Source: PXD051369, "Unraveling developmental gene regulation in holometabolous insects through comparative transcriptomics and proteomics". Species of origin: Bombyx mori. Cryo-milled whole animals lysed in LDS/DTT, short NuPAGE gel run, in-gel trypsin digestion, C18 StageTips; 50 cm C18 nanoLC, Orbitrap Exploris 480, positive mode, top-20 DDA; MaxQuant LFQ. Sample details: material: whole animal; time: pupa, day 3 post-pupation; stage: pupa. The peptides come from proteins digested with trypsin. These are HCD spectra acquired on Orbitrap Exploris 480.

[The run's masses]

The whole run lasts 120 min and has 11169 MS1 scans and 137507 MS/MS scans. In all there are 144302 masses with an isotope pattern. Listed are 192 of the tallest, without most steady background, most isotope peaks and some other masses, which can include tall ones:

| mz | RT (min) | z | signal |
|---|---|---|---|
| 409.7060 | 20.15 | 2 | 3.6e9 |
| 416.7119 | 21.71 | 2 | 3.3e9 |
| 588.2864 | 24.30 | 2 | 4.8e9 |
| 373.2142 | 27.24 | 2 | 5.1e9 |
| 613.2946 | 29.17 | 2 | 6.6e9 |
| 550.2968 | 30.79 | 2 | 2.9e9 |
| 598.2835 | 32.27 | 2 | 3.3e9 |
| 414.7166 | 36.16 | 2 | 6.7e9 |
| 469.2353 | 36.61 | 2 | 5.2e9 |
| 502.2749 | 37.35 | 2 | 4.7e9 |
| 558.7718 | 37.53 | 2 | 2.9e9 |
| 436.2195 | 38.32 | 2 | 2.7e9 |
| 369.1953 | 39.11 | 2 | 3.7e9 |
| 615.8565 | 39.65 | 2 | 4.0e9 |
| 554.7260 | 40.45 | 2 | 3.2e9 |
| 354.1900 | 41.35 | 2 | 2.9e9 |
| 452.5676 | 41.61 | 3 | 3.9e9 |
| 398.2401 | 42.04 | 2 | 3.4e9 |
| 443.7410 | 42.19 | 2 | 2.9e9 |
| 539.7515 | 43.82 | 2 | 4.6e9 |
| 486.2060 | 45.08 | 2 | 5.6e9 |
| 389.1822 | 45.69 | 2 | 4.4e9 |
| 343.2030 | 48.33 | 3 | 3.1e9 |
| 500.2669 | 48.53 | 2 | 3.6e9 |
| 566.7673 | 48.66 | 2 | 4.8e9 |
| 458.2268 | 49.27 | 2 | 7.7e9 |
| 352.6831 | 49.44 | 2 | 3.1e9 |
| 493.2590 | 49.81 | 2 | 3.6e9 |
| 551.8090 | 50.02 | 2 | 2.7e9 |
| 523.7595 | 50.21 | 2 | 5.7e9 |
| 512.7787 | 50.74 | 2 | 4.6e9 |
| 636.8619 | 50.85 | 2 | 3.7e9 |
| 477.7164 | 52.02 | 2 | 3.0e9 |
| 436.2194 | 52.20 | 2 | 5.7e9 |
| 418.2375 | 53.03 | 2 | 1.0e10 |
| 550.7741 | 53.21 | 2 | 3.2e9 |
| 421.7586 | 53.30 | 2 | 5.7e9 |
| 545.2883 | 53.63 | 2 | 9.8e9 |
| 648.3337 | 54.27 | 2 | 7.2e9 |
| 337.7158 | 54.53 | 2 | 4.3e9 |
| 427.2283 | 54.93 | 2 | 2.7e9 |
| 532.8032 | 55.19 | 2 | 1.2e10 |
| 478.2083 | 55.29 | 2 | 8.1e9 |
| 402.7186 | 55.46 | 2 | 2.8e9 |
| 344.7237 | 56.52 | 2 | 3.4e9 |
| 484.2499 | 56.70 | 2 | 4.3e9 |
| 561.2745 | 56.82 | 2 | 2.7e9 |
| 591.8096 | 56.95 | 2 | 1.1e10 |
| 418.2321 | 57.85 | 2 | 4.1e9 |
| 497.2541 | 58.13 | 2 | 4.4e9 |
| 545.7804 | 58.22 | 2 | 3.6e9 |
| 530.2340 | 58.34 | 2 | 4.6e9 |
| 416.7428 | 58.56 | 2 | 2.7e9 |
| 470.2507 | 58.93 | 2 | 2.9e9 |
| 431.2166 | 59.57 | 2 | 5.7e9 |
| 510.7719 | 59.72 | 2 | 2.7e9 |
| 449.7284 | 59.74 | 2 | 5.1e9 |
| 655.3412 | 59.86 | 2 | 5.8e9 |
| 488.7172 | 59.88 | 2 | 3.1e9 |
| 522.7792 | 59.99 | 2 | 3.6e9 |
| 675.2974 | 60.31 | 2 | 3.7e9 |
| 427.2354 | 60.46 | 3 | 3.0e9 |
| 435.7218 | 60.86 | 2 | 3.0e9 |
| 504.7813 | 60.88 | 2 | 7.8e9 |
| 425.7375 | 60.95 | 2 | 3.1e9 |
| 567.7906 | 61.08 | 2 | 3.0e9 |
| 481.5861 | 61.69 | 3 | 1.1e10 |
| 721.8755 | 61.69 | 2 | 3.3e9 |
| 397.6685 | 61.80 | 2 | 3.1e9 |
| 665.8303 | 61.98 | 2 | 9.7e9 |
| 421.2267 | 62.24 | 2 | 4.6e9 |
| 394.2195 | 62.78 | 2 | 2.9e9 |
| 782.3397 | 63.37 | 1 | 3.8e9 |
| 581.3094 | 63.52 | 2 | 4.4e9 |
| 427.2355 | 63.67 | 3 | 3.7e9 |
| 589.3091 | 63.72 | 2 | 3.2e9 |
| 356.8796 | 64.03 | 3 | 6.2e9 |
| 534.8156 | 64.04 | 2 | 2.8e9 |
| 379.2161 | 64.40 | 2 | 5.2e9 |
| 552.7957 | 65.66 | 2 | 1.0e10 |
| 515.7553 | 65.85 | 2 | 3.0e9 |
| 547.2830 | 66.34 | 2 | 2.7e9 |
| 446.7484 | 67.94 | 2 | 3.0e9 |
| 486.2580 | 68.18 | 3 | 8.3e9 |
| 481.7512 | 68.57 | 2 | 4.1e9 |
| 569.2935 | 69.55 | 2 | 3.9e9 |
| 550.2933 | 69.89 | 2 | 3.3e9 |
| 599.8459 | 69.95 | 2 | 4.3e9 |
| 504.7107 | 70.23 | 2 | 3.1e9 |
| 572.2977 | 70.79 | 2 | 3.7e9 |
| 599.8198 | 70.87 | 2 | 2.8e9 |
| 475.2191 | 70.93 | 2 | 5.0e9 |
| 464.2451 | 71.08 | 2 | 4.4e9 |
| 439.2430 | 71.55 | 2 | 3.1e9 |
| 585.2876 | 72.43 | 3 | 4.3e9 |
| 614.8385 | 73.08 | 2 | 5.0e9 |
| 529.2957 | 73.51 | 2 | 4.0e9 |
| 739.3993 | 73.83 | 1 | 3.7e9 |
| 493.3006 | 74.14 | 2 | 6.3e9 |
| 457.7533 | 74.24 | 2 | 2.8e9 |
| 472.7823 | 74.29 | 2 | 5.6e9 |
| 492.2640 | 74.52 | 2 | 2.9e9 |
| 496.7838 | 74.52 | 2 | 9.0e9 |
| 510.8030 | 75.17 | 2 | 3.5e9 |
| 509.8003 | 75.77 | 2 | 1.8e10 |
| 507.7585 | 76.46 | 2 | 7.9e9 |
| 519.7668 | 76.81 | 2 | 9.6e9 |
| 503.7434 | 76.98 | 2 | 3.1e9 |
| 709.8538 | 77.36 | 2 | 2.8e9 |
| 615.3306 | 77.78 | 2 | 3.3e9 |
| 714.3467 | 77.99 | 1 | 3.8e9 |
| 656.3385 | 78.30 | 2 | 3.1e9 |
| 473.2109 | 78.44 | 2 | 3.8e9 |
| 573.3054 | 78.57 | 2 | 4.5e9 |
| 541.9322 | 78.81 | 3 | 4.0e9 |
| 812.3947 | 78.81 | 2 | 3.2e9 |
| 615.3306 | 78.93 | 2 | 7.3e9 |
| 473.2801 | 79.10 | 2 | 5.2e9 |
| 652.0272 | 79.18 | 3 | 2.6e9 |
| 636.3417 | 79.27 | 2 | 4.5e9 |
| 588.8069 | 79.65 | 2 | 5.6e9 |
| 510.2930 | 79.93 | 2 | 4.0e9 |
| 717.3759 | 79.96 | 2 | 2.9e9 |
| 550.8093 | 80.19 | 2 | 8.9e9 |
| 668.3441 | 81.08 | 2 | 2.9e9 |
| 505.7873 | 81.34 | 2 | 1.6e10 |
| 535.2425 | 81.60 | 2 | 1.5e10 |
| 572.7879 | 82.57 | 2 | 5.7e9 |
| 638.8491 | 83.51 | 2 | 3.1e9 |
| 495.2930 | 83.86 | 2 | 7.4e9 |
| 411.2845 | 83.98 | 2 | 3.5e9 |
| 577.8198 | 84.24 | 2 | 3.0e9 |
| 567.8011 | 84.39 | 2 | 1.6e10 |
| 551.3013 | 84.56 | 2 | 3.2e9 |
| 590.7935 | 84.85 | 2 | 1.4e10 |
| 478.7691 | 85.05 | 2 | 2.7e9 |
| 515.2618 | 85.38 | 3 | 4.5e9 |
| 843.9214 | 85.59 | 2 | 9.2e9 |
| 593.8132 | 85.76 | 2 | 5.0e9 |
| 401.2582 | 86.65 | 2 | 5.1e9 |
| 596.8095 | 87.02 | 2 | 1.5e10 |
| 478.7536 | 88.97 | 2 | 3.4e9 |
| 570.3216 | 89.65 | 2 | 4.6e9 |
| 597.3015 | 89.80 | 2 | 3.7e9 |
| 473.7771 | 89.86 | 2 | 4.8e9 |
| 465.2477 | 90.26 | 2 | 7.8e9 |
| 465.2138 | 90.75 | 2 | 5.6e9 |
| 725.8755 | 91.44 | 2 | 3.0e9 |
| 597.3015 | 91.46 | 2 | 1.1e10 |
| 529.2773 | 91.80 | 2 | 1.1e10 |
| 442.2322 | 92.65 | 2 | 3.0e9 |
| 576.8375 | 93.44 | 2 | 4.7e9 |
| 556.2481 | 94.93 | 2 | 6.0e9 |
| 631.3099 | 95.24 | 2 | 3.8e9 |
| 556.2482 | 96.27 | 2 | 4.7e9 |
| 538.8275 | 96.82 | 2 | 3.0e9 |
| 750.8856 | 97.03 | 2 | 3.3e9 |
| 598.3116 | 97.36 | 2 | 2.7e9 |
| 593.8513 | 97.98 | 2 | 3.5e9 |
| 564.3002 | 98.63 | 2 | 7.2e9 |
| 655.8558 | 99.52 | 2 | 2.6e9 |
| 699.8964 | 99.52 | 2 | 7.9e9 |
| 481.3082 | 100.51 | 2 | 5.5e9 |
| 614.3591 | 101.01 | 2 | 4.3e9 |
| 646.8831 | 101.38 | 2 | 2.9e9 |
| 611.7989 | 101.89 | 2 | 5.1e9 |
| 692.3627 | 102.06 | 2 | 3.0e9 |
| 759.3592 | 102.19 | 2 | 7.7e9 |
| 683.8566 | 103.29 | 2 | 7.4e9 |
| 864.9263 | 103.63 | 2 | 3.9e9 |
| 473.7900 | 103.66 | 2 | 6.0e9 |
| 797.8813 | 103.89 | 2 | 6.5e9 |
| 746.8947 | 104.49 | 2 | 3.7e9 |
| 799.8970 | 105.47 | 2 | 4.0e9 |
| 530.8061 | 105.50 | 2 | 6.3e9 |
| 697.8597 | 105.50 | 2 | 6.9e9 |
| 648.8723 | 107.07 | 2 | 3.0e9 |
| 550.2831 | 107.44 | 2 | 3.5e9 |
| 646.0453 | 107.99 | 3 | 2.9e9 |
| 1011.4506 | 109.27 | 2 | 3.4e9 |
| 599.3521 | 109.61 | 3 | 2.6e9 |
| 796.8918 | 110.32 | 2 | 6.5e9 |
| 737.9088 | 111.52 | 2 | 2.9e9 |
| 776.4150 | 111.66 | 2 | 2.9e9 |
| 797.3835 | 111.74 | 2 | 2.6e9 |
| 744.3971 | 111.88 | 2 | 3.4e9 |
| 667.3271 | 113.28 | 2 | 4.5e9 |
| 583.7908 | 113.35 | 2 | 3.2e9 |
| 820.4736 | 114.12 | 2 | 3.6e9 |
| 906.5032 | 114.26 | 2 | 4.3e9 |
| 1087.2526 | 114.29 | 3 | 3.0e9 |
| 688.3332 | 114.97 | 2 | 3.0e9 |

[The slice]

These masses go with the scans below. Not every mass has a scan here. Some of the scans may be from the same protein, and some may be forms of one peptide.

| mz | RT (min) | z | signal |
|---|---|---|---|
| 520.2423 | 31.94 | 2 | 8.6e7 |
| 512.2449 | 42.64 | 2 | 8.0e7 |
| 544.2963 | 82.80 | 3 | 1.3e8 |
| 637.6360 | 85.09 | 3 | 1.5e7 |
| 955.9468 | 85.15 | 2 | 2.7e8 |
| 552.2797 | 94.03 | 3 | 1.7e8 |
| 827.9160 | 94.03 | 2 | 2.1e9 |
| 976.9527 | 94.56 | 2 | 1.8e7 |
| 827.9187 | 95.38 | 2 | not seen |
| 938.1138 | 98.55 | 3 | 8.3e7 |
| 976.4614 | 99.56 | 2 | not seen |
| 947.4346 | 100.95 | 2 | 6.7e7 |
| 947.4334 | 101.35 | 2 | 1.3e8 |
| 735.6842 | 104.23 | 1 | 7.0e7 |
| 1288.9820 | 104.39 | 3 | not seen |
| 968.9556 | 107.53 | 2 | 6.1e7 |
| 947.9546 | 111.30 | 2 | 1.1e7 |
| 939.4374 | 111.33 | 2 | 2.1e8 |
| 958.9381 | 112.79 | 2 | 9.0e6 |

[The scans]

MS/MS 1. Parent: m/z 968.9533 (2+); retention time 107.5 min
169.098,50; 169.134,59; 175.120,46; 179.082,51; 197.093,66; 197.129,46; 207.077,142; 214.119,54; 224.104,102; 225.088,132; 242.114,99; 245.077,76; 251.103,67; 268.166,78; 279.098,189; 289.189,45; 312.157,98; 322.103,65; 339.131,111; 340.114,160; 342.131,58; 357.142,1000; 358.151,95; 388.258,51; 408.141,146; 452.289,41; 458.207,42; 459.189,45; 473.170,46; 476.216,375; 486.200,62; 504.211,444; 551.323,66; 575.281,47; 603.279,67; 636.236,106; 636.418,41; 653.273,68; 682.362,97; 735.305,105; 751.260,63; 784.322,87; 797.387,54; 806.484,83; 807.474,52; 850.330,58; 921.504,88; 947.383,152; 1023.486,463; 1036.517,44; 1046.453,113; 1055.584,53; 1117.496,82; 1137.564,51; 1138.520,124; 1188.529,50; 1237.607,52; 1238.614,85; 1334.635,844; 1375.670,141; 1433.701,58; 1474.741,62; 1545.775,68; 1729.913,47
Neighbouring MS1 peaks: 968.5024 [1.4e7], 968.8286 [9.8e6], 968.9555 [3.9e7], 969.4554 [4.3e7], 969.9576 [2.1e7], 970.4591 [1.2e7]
Rank 1: (ac)-QADFVPVDPEDMYVAAK (80%)
From: Transferrin (692564, O97158), if the peptide is right
Annotation: 169.13 [VP-CO internal]; 197.13 [VP internal]; 214.12 [a2]; 224.10 [b2-H2O]; 225.09 [b2-NH3]; 242.11 [b2]; 245.08 [ED internal]; 289.19 [y3]; 312.16 [PVD internal]; 339.13 [b3-H2O]; 340.11 [b3-NH3]; 342.13 [DPE internal]; 357.14 [b3]; 388.26 [y4]; 473.17 [PEDM internal]; 476.22 [a4]; 486.20 [b4-H2O]; 504.21 [b4]; 551.32 [y5]; 575.28 [a5]; 603.28 [b5]; 636.24 [PEDMY internal]; 682.36 [y6]; 735.31 [PEDMYV internal]; 797.39 [y7]; 1023.49 [y9]; 1138.52 [y10]; 1334.64 [y12]; 1433.70 [y13]

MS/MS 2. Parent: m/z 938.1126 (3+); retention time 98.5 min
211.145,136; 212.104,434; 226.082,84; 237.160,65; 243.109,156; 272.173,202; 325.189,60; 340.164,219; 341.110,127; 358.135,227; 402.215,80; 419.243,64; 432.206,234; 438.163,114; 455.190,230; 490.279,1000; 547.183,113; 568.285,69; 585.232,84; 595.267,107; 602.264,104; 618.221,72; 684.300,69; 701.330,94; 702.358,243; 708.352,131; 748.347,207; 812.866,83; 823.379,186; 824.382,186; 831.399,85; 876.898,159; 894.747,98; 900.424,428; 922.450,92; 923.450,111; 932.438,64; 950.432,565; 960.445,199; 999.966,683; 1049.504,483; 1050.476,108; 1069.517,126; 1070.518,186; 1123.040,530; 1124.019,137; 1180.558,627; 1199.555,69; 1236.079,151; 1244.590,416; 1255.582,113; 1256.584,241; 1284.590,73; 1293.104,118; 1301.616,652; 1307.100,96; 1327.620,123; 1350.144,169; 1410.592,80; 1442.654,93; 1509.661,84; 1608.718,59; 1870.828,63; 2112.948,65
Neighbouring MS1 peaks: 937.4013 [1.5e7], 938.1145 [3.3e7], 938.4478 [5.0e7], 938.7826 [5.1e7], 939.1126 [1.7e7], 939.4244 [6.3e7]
Rank 1: IPNQDFVVFQEYRTDEEPDAPFR (99%)
From: Transferrin (692564, O97158)
Annotation: 211.15 [b2]; 212.10 [PN internal]; 243.11 [NQ internal]; 325.19 [b3]; 340.16 [PNQ internal]; 358.14 [NQD internal]; 402.22 [y3-NH3]; 419.24 [y3]; 455.19 [PNQD internal]; 490.28 [y4]; 701.33 [PNQDFV internal]; 702.36 [y6]; 748.35 [y12²⁺]; 812.87 [y13²⁺]; 831.40 [y7]; 876.90 [y14²⁺]; 900.42 [y22³⁺]; 932.44 [p-NH3³⁺]; 950.43 [y15²⁺]; 960.45 [y8]; 999.97 [y16²⁺]; 1049.50 [y17²⁺]; 1123.04 [y18²⁺]; 1180.56 [y19²⁺]; 1236.08 [y20-NH3²⁺]; 1244.59 [y20²⁺]; 1293.10 [y21-NH3²⁺]; 1301.62 [y21²⁺]; 1350.14 [y22²⁺]

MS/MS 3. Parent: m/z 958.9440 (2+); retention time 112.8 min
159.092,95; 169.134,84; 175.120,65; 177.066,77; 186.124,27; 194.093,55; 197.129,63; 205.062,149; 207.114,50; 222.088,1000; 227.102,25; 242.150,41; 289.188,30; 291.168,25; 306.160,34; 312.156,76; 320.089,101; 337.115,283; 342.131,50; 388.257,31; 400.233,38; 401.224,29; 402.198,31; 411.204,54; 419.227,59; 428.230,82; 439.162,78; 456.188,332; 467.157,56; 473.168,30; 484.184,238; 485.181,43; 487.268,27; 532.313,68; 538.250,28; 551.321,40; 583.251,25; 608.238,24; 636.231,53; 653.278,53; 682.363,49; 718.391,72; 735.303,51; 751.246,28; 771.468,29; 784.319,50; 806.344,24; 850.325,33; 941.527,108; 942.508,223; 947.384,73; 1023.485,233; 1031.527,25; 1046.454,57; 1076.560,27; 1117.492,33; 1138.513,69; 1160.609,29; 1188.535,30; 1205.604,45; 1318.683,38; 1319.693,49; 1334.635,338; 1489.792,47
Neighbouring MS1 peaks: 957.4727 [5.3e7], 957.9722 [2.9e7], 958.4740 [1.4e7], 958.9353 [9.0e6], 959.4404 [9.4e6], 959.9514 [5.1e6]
Rank 1: QADFVPVDPEDMYVAAK, carrying a sodium ion in place of a proton (+21.982 Da) at an undetermined site (90%)
From: Transferrin (692564, O97158)
Annotation: 242.15 [VAA internal]; 289.19 [y3]; 312.16 [PVD internal]; 320.09 [b3-NH3]; 337.12 [b3]; 342.13 [DPE internal]; 388.26 [y4]; 456.19 [a4]; 467.16 [b4-NH3]; 484.18 [b4]; 538.25 [PVDPE internal]; 551.32 [y5]; 583.25 [b5]; 653.28 [PVDPED internal]; 682.36 [y6]; 735.30 [PEDMYV internal]; 1023.49 [y9]; 1138.51 [y10]; 1334.64 [y12]

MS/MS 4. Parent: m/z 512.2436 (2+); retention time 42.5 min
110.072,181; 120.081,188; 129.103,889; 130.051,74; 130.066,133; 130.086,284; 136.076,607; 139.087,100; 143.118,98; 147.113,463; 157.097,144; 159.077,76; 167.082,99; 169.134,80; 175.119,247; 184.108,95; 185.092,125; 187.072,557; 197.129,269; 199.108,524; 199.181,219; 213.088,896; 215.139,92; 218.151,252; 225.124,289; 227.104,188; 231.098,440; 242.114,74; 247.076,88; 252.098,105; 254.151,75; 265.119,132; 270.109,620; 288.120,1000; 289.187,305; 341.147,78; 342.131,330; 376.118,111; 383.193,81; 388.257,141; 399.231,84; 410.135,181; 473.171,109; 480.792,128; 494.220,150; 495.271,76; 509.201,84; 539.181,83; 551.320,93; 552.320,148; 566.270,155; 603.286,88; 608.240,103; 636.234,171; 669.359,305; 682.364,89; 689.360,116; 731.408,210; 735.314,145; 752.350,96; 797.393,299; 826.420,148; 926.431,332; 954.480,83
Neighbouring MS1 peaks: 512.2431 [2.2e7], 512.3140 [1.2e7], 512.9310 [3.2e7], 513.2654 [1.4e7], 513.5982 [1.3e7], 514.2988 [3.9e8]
Relative to scan 3, the neutral mass is about 893.40 Da lighter. Recurring here: scan 3's y3, y4, y5 and y6.
Rank 1: PEDMYVAAK (99%)
From: Transferrin (692564, O97158)
Annotation: 129.10 [y1-H2O]; 130.09 [y1-NH3]; 136.08 [immonium Y]; 147.11 [y1]; 199.11 [a2]; 218.15 [y2]; 227.10 [b2]; 289.19 [y3]; 342.13 [b3]; 376.12 [EDM internal]; 388.26 [y4]; 473.17 [b4]; 539.18 [EDMY internal]; 551.32 [y5]; 608.24 [a5]; 636.23 [b5]; 682.36 [y6]; 797.39 [y7]; 926.43 [y8]

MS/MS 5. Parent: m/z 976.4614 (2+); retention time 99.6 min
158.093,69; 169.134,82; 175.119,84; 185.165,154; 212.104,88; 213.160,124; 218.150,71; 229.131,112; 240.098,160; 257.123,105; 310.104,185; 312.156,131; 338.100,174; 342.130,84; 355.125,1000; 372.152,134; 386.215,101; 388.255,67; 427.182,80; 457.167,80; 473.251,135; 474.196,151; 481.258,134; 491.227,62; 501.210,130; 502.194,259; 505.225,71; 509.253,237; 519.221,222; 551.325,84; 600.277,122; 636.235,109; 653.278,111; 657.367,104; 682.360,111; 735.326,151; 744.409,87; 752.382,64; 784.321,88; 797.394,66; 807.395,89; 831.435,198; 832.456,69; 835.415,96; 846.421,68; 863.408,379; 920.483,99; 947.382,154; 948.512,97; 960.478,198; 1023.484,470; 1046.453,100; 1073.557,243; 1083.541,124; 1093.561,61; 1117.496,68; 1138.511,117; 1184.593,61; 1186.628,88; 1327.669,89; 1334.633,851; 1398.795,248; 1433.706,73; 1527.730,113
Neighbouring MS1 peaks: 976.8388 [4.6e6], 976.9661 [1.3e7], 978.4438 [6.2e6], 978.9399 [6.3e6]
Rank 1: (cam)-QADFVPVDPEDMYVAAK (35%)
From: Transferrin (692564, O97158), if the peptide is right
Annotation: 158.09 [a1]; 218.15 [y2]; 229.13 [a2]; 240.10 [b2-NH3]; 257.12 [b2]; 312.16 [PVD internal]; 342.13 [DPE internal]; 355.13 [b3-NH3]; 372.15 [b3]; 388.26 [y4]; 491.23 [a4]; 501.21 [b4-H2O]; 502.19 [b4-NH3]; 519.22 [b4]; 551.33 [y5]; 600.28 [b5-H2O]; 636.24 [PEDMY internal]; 653.28 [PVDPED internal]; 682.36 [y6]; 797.39 [y7]; 1023.48 [y9]; 1138.51 [y10]; 1334.63 [y12]; 1433.71 [y13]

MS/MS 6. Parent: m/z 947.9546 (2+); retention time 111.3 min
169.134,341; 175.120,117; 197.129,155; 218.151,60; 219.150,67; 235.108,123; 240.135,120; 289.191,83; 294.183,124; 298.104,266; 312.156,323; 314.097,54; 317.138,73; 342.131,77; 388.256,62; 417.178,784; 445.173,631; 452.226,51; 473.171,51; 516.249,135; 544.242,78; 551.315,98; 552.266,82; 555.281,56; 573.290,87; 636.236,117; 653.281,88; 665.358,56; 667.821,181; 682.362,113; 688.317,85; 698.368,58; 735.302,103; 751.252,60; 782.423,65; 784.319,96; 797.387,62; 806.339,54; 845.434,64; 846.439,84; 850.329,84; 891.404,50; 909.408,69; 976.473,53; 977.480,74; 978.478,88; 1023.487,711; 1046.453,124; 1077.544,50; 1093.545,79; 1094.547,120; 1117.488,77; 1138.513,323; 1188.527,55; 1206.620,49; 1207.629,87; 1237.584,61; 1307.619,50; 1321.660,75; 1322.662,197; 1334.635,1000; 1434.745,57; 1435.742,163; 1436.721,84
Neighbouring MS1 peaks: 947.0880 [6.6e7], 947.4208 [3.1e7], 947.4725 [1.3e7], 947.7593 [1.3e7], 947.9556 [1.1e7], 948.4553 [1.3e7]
Compared with scan 3, the neutral mass is about 21.98 Da lighter. Recurring here: that scan's y3, y4, y5, y6, y9, y10 and y12.
Rank 1: QADFVPVDPEDMYVAAK (90%)
From: Transferrin (692564, O97158)
Annotation: 169.13 [VP-CO internal]; 197.13 [VP internal]; 218.15 [y2]; 289.19 [y3]; 298.10 [b3-NH3]; 312.16 [PVD internal]; 342.13 [DPE internal]; 388.26 [y4]; 445.17 [b4-NH3]; 473.17 [PEDM internal]; 544.24 [b5-NH3]; 551.32 [y5]; 636.24 [PEDMY internal]; 653.28 [PVDPED internal]; 667.82 [y12²⁺]; 682.36 [y6]; 735.30 [PEDMYV internal]; 797.39 [y7]; 909.41 [y8-NH3]; 1023.49 [y9]; 1138.51 [y10]; 1237.58 [y11]; 1334.64 [y12]

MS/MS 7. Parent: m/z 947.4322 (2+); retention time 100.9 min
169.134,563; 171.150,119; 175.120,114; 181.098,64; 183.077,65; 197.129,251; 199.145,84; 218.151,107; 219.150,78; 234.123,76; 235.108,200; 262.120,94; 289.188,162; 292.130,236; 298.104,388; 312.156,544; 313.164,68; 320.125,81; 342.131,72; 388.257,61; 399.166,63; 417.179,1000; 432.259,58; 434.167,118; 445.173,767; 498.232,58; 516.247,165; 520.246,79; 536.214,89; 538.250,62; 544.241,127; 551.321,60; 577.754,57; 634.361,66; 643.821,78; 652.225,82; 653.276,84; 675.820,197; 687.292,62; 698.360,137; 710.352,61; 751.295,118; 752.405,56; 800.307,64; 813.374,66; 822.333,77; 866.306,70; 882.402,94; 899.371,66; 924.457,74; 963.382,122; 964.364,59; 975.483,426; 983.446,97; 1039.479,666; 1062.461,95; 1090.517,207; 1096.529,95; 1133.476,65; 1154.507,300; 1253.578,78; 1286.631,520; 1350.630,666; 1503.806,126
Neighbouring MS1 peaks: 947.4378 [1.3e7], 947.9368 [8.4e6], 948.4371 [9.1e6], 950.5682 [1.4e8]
Compared with scan 6, the neutral mass is about 1.04 Da lighter. Recurring here: that scan's y2, y3, y4 and y5.
Rank 1: (pyro)-QADFVPVDPEDM(ox)YVAAK (99%)
From: Transferrin (692564, O97158)
Annotation: 183.08 [b2]; 218.15 [y2]; 289.19 [y3]; 298.10 [b3]; 312.16 [PVD internal]; 342.13 [DPE internal]; 388.26 [y4]; 417.18 [a4]; 445.17 [b4]; 516.25 [a5]; 520.25 [y9²⁺]; 538.25 [PVDPE internal]; 544.24 [b5]; 551.32 [y5]; 577.75 [y10²⁺]; 634.36 [y6-CH4SO]; 643.82 [y12-CH4SO²⁺]; 653.28 [PVDPED internal]; 675.82 [y12²⁺]; 698.36 [y6]; 751.30 [PEDM(ox)YV internal]; 975.48 [y9-CH4SO]; 1039.48 [y9]; 1154.51 [y10]; 1253.58 [y11]; 1286.63 [y12-CH4SO]; 1350.63 [y12]

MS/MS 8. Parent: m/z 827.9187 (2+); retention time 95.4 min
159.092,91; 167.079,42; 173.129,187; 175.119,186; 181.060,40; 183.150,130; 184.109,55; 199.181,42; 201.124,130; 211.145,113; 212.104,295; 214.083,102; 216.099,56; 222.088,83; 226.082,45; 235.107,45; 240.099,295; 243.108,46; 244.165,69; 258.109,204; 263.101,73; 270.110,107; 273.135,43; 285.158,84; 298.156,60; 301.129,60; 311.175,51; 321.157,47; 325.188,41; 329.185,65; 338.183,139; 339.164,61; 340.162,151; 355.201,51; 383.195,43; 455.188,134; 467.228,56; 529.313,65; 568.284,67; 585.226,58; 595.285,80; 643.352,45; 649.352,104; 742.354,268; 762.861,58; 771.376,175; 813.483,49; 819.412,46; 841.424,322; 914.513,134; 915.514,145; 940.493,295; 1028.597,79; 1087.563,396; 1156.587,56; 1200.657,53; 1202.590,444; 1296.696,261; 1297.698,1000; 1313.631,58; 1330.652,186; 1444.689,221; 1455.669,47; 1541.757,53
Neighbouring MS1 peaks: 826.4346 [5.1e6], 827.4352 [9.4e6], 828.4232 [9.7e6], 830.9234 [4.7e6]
Rank 1: IPNQDFVVFQEYR (99%)
From: Transferrin (692564, O97158)
Annotation: 175.12 [y1]; 183.15 [a2]; 211.15 [b2]; 321.16 [y2-NH3]; 325.19 [b3]; 338.18 [y2]; 340.16 [PNQ internal]; 455.19 [PNQD internal]; 467.23 [y3]; 595.29 [y4]; 742.35 [y5]; 762.86 [y12-NH3²⁺]; 771.38 [y12²⁺]; 819.41 [p-NH3²⁺]; 841.42 [y6]; 940.49 [y7]; 1087.56 [y8]; 1202.59 [y9]; 1313.63 [y10-NH3]; 1330.65 [y10]; 1444.69 [y11]; 1541.76 [y12]

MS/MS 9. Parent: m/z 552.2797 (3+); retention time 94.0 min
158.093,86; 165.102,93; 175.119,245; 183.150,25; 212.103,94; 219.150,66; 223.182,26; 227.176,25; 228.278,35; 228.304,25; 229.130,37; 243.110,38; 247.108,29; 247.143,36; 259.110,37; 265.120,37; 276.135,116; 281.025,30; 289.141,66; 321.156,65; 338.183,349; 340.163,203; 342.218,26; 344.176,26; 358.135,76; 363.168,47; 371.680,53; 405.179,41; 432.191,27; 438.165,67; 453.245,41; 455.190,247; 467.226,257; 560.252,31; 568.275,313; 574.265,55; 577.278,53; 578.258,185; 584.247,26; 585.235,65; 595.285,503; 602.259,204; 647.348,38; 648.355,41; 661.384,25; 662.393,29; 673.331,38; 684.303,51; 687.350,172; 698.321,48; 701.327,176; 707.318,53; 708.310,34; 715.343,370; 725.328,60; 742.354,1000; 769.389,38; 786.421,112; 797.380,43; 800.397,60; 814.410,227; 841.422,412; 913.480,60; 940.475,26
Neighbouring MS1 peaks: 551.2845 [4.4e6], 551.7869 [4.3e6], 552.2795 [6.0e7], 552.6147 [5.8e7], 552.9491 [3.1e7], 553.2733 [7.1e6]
Same neutral mass as scan 8, at another charge. Recurring here: that scan's y1, y2, y3, y4, y5 and y6.
Rank 1: IPNQDFVVFQEYR (99%)
From: Transferrin (692564, O97158)
Annotation: 158.09 [y1-NH3]; 175.12 [y1]; 183.15 [a2]; 212.10 [PN internal]; 219.15 [FV-CO internal]; 243.11 [NQ internal]; 247.14 [FV internal]; 276.14 [FQ internal]; 289.14 [y4-H2O²⁺]; 321.16 [y2-NH3]; 338.18 [y2]; 340.16 [PNQ internal]; 358.14 [NQD internal]; 363.17 [y5-NH3²⁺]; 371.68 [y5²⁺]; 405.18 [FQE internal]; 453.25 [b4]; 455.19 [PNQD internal]; 467.23 [y3]; 568.28 [b5]; 577.28 [y4-H2O]; 578.26 [y4-NH3]; 595.29 [y4]; 602.26 [PNQDF internal]; 687.35 [a6]; 698.32 [b6-NH3]; 701.33 [PNQDFV internal]; 715.34 [b6]; 725.33 [y5-NH3]; 742.35 [y5]; 786.42 [a7]; 797.38 [b7-NH3]; 814.41 [b7]; 841.42 [y6]; 913.48 [b8]

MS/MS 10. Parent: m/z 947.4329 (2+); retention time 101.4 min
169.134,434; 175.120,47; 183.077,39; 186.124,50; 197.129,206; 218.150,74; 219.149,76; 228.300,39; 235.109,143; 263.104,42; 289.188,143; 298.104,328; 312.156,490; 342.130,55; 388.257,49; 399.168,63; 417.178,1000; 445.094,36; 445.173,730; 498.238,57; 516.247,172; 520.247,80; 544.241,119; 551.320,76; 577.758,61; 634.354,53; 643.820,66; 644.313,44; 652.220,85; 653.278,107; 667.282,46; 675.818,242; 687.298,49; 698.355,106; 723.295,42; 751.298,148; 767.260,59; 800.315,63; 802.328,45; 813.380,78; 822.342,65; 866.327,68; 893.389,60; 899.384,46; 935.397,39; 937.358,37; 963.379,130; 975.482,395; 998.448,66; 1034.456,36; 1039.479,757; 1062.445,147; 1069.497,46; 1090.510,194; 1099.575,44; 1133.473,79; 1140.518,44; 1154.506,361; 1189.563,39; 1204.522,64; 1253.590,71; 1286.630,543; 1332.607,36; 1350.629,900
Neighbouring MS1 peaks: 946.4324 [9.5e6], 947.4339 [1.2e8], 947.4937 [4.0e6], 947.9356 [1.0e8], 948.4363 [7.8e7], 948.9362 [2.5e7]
The same precursor as scan 7. The peaks in common include scan 7's y5, y6, y9, y9²⁺, y10, y10²⁺, y12 and y12²⁺.
Rank 1: (pyro)-QADFVPVDPEDM(ox)YVAAK (99%)
From: Transferrin (692564, O97158)
Annotation: 169.13 [VP-CO internal]; 183.08 [b2]; 197.13 [VP internal]; 218.15 [y2]; 235.11 [DF-CO internal]; 263.10 [DF internal]; 289.19 [y3]; 298.10 [b3]; 312.16 [PVD internal]; 342.13 [DPE internal]; 388.26 [y4]; 417.18 [a4]; 445.17 [b4]; 516.25 [a5]; 520.25 [y9²⁺]; 544.24 [b5]; 551.32 [y5]; 577.76 [y10²⁺]; 634.35 [y6-CH4SO]; 643.82 [y12-CH4SO²⁺]; 653.28 [PVDPED internal]; 675.82 [y12²⁺]; 698.36 [y6]; 751.30 [PEDM(ox)YV internal]; 813.38 [y7]; 975.48 [y9-CH4SO]; 1039.48 [y9]; 1090.51 [y10-CH4SO]; 1154.51 [y10]; 1286.63 [y12-CH4SO]; 1332.61 [y12-H2O]; 1350.63 [y12]

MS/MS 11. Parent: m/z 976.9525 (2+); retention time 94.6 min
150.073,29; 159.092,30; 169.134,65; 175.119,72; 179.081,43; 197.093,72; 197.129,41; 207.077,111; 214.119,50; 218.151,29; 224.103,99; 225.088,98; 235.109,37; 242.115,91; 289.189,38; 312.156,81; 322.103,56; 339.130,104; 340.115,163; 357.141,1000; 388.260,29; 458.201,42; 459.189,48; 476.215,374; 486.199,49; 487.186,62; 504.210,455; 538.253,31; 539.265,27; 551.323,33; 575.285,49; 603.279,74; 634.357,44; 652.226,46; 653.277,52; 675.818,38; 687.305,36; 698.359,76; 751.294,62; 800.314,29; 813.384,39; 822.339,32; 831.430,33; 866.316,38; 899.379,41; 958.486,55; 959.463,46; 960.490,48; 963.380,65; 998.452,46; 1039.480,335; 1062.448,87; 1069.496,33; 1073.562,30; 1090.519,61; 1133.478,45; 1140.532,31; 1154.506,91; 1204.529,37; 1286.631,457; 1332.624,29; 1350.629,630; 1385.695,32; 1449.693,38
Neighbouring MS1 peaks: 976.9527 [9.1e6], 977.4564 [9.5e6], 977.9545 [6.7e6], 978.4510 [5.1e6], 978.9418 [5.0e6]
Compared with scan 6, the neutral mass is about 58.00 Da heavier. Shared peaks include that scan's y2, y3, y4 and y5.
Rank 1: (ac)-QADFVPVDPEDM(ox)YVAAK (80%)
From: Transferrin (692564, O97158), if the peptide is right
Annotation: 169.13 [VP-CO internal]; 197.13 [VP internal]; 214.12 [a2]; 218.15 [y2]; 224.10 [b2-H2O]; 225.09 [b2-NH3]; 242.12 [b2]; 289.19 [y3]; 312.16 [PVD internal]; 339.13 [b3-H2O]; 340.12 [b3-NH3]; 357.14 [b3]; 388.26 [y4]; 476.22 [a4]; 486.20 [b4-H2O]; 487.19 [b4-NH3]; 504.21 [b4]; 538.25 [PVDPE internal]; 551.32 [y5]; 575.29 [a5]; 603.28 [b5]; 634.36 [y6-CH4SO]; 652.23 [PEDM(ox)Y internal]; 653.28 [PVDPED internal]; 675.82 [y12²⁺]; 698.36 [y6]; 751.29 [PEDM(ox)YV internal]; 813.38 [y7]; 1039.48 [y9]; 1140.53 [b10]; 1154.51 [y10]; 1286.63 [y12-CH4SO]; 1332.62 [y12-H2O]; 1350.63 [y12]; 1385.70 [y13-CH4SO]; 1449.69 [y13]

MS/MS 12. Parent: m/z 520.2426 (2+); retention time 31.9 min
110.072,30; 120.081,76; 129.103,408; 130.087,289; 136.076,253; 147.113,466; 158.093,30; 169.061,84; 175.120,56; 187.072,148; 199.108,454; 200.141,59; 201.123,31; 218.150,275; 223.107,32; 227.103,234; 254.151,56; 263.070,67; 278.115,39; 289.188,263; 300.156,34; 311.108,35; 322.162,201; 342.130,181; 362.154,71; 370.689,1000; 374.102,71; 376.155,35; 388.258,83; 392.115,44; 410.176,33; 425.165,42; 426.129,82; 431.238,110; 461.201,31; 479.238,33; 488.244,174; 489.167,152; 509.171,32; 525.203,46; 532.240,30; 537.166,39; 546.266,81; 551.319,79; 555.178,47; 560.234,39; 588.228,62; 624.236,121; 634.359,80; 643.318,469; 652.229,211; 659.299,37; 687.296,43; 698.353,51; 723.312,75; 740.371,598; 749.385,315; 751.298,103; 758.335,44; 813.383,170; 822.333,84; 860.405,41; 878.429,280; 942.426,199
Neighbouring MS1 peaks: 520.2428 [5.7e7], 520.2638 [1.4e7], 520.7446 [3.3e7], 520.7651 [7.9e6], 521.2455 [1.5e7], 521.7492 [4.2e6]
Compared with scan 4, the neutral mass is about 16.00 Da heavier. Recurring here: that scan's b2, b3, y1, y2, y3, y4 and y5. Moved by the same mass: that scan's b4 to 489.17, b5 to 652.23, y6 to 698.35, y7 to 813.38, y8 to 942.43.
Rank 1: PEDM(ox)YVAAK (99%)
From: Transferrin (692564, O97158)
Annotation: 129.10 [y1-H2O]; 130.09 [y1-NH3]; 136.08 [immonium Y]; 147.11 [y1]; 199.11 [a2]; 200.14 [y2-H2O]; 201.12 [y2-NH3]; 218.15 [y2]; 227.10 [b2]; 289.19 [y3]; 342.13 [b3]; 374.10 [EDM(ox)-H2O internal]; 388.26 [y4]; 392.12 [EDM(ox) internal]; 410.18 [M(ox)YV internal]; 425.17 [b4-CH4SO]; 488.24 [p-CH4SO²⁺]; 489.17 [b4]; 525.20 [DM(ox)YV internal]; 551.32 [y5]; 555.18 [EDM(ox)Y internal]; 588.23 [b5-CH4SO]; 624.24 [a5]; 634.36 [y6-CH4SO]; 652.23 [b5]; 687.30 [b6-CH4SO]; 698.35 [y6]; 749.39 [y7-CH4SO]; 751.30 [b6]; 758.34 [b7-CH4SO]; 813.38 [y7]; 822.33 [b7]; 878.43 [y8-CH4SO]; 942.43 [y8]

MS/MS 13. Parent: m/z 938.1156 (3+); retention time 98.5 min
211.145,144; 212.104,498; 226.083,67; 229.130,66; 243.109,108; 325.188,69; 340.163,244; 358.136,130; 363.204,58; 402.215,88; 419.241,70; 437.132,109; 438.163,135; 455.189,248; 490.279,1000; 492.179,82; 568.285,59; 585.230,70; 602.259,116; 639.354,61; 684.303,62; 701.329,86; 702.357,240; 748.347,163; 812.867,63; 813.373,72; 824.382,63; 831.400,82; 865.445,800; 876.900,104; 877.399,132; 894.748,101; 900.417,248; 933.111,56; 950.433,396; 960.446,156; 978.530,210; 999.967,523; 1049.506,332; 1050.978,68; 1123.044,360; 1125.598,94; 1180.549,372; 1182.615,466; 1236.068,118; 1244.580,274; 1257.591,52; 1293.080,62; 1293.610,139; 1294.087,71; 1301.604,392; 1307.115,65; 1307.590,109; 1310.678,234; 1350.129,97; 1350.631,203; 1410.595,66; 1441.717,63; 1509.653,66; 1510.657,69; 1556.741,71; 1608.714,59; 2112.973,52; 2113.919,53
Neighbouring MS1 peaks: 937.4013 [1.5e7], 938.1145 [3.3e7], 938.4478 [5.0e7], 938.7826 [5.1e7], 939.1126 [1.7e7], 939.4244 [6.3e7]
The same precursor as scan 2 and at about the same time. The peaks in common include scan 2's y16²⁺, y17²⁺, y18²⁺, y19²⁺, y20²⁺, y21²⁺, y22²⁺ and y22³⁺.
Rank 1: IPNQDFVVFQEYRTDEEPDAPFR (99%)
From: Transferrin (692564, O97158)
Annotation: 211.15 [b2]; 212.10 [PN internal]; 243.11 [NQ internal]; 325.19 [b3]; 340.16 [PNQ internal]; 358.14 [NQD internal]; 402.22 [y3-NH3]; 419.24 [y3]; 455.19 [PNQD internal]; 490.28 [y4]; 602.26 [PNQDF internal]; 701.33 [PNQDFV internal]; 702.36 [y6]; 748.35 [y12²⁺]; 812.87 [y13²⁺]; 813.37 [y13²⁺ 13C]; 831.40 [y7]; 876.90 [y14²⁺]; 877.40 [y14²⁺ 13C]; 900.42 [y22³⁺]; 950.43 [y15²⁺]; 960.45 [y8]; 999.97 [y16²⁺]; 1049.51 [y17²⁺]; 1123.04 [y18²⁺]; 1180.55 [y19²⁺]; 1236.07 [y20-NH3²⁺]; 1244.58 [y20²⁺]; 1293.08 [y21-NH3²⁺]; 1301.60 [y21²⁺]; 1350.13 [y22²⁺]; 1350.63 [y22²⁺ 13C]

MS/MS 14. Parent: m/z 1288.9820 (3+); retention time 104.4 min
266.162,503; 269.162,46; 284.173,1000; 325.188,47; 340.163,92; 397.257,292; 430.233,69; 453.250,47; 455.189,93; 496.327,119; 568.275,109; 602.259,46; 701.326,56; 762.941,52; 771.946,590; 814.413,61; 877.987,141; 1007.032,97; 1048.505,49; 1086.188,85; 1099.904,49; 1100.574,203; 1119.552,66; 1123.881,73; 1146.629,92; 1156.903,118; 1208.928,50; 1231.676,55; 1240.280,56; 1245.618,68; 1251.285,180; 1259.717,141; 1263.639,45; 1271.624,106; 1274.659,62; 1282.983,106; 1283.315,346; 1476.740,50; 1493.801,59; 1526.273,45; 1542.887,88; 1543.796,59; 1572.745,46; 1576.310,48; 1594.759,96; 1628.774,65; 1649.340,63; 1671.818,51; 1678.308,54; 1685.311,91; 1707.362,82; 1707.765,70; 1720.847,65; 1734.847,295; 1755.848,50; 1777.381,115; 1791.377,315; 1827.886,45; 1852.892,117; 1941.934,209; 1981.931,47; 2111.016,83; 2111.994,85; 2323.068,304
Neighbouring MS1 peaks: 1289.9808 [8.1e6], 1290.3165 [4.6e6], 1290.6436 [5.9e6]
Compared with scan 13, the neutral mass is about 1052.60 Da heavier. The peaks in common include scan 13's b3. Shifted by that mass, divided by the ion's charge: that scan's y4 to 1542.89 (y13 here), y12²⁺ to 1274.66 (y21²⁺ here), y15²⁺ to 1476.74 (y24²⁺ here), y16²⁺ to 1526.27 (y25²⁺ here), y18²⁺ to 1649.34 (y27²⁺ here).
Rank 1: IPNQDFVVFQEYRTDEEPDAPFRYEAVIVIHK (90%)
From: Transferrin (692564, O97158)
Annotation: 266.16 [y2-H2O]; 284.17 [y2]; 325.19 [b3]; 340.16 [PNQ internal]; 397.26 [y3]; 453.25 [b4]; 455.19 [PNQD internal]; 496.33 [y4]; 568.28 [b5]; 602.26 [PNQDF internal]; 701.33 [PNQDFV internal]; 762.94 [y13-H2O²⁺]; 771.95 [y13²⁺]; 814.41 [b7]; 877.99 [y15²⁺]; 1007.03 [y17²⁺]; 1251.29 [y31³⁺]; 1274.66 [y21²⁺]; 1282.98 [p-H2O³⁺]; 1283.32 [p-NH3³⁺]; 1476.74 [y24²⁺]; 1526.27 [y25²⁺]; 1542.89 [y13]; 1628.77 [b27²⁺]; 1649.34 [y27²⁺]; 1685.31 [b28²⁺]; 1720.85 [b14-NH3]; 1734.85 [b29²⁺]; 1791.38 [b30²⁺]; 1827.89 [y30²⁺]; 1852.89 [b15]; 1981.93 [b16]; 2323.07 [b19]

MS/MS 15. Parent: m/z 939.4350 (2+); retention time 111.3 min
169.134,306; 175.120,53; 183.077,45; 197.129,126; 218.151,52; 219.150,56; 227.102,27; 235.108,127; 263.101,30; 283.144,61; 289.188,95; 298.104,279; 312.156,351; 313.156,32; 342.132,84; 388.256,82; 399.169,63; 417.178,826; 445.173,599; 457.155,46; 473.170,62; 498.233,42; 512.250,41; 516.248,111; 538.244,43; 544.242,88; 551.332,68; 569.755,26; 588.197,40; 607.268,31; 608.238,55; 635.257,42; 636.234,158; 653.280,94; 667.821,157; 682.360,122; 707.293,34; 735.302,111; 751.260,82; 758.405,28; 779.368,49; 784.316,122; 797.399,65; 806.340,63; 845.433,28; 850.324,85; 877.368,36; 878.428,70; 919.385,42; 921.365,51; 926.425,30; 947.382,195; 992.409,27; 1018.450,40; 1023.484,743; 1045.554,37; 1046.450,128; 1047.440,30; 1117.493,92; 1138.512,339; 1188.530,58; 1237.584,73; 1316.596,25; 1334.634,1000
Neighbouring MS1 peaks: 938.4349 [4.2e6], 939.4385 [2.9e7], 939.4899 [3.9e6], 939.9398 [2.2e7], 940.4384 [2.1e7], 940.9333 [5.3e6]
Relative to scan 7, the neutral mass is about 15.99 Da lighter. Shared peaks include that scan's b2, b3, b4, b5, y2, y3 and y4. Moved by the same mass, divided by the ion's charge: that scan's y6 to 682.36, y9 to 1023.48, y9²⁺ to 512.25, y10 to 1138.51, y10²⁺ to 569.76.
Rank 1: (pyro)-QADFVPVDPEDMYVAAK (99%)
From: Transferrin (692564, O97158)
Annotation: 169.13 [VP-CO internal]; 183.08 [b2]; 197.13 [VP internal]; 218.15 [y2]; 227.10 [PE internal]; 235.11 [DF-CO internal]; 263.10 [DF internal]; 289.19 [y3]; 298.10 [b3]; 312.16 [PVD internal]; 342.13 [DPE internal]; 388.26 [y4]; 417.18 [a4]; 445.17 [b4]; 457.16 [DPED internal]; 473.17 [PEDM internal]; 512.25 [y9²⁺]; 516.25 [a5]; 544.24 [b5]; 569.76 [y10²⁺]; 636.23 [PEDMY internal]; 653.28 [PVDPED internal]; 667.82 [y12²⁺]; 682.36 [y6]; 735.30 [PEDMYV internal]; 926.43 [y8]; 1023.48 [y9]; 1138.51 [y10]; 1237.58 [y11]; 1334.63 [y12]

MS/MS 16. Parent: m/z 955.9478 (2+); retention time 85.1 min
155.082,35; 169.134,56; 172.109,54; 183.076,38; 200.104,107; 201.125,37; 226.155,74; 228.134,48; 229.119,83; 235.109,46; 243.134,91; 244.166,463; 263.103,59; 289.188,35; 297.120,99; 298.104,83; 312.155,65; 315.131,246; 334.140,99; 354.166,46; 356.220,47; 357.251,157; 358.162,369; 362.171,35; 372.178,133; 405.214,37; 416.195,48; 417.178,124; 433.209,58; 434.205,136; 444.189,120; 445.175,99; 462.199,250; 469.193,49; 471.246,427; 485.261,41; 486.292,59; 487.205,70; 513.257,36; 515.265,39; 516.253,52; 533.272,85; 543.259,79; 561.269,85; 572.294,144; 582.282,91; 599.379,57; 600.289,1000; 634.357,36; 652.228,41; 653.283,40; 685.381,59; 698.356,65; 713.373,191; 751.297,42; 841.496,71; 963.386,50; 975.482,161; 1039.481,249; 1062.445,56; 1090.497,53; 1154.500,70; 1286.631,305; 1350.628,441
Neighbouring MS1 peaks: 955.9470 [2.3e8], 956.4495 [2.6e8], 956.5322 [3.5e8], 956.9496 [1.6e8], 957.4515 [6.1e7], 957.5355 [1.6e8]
Compared with scan 6, the neutral mass is about 15.99 Da heavier. Shared peaks include that scan's y3. Moved by the same mass: that scan's y6 to 698.36, y9 to 1039.48, y10 to 1154.50, y12 to 1350.63.
Rank 1: QADFVPVDPEDM(ox)YVAAK (99%)
From: Transferrin (692564, O97158)
Annotation: 172.11 [a2]; 183.08 [b2-NH3]; 200.10 [b2]; 201.13 [y2-NH3]; 289.19 [y3]; 297.12 [b3-H2O]; 298.10 [b3-NH3]; 312.16 [PVD internal]; 315.13 [b3]; 334.14 [ADF internal]; 362.17 [DFV internal]; 405.21 [YVAA internal]; 433.21 [ADFV internal]; 434.21 [a4]; 444.19 [b4-H2O]; 445.18 [b4-NH3]; 462.20 [b4]; 533.27 [a5]; 543.26 [b5-H2O]; 561.27 [b5]; 634.36 [y6-CH4SO]; 652.23 [PEDM(ox)Y internal]; 653.28 [PVDPED internal]; 698.36 [y6]; 751.30 [PEDM(ox)YV internal]; 975.48 [y9-CH4SO]; 1039.48 [y9]; 1154.50 [y10]; 1286.63 [y12-CH4SO]; 1350.63 [y12]

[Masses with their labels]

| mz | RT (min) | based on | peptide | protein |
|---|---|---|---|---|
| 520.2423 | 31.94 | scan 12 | PEDM(ox)YVAAK | Transferrin (O97158) |
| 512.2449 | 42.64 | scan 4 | PEDMYVAAK | Transferrin (O97158) |
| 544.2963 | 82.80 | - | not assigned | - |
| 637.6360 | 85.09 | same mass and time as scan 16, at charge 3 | QADFVPVDPEDM(ox)YVAAK | Transferrin (O97158) |
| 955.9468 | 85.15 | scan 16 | QADFVPVDPEDM(ox)YVAAK | Transferrin (O97158) |
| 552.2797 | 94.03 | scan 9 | IPNQDFVVFQEYR | Transferrin (O97158) |
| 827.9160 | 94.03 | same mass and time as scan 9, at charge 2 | IPNQDFVVFQEYR | Transferrin (O97158) |
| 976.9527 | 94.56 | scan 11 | (ac)-QADFVPVDPEDM(ox)YVAAK (uncertain) | Transferrin (O97158), if the peptide is right |
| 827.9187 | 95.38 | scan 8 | IPNQDFVVFQEYR | Transferrin (O97158) |
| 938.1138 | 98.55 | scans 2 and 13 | IPNQDFVVFQEYRTDEEPDAPFR | Transferrin (O97158) |
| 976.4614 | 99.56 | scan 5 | (cam)-QADFVPVDPEDMYVAAK (only a guess) | Transferrin (O97158), if the peptide is right |
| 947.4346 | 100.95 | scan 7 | (pyro)-QADFVPVDPEDM(ox)YVAAK | Transferrin (O97158) |
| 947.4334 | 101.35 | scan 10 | (pyro)-QADFVPVDPEDM(ox)YVAAK | Transferrin (O97158) |
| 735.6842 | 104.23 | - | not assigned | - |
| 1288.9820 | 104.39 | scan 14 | IPNQDFVVFQEYRTDEEPDAPFRYEAVIVIHK | Transferrin (O97158) |
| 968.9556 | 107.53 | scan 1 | (ac)-QADFVPVDPEDMYVAAK (uncertain) | Transferrin (O97158), if the peptide is right |
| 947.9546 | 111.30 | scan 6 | QADFVPVDPEDMYVAAK | Transferrin (O97158) |
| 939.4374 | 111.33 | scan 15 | (pyro)-QADFVPVDPEDMYVAAK | Transferrin (O97158) |
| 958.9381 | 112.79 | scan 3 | QADFVPVDPEDMYVAAK and a sodium ion in place of a proton (+21.982 Da), position not fixed by the fragments | Transferrin (O97158) |

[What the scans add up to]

- Scans 2, 3, 4, 6, 7, 8, 9, 10, 12, 13, 14, 15 and 16: 5 peptides of Transferrin (692564, O97158). These scans cover residues 68-116 of its 681 residues. Scans 1, 5 and 11 may belong here too.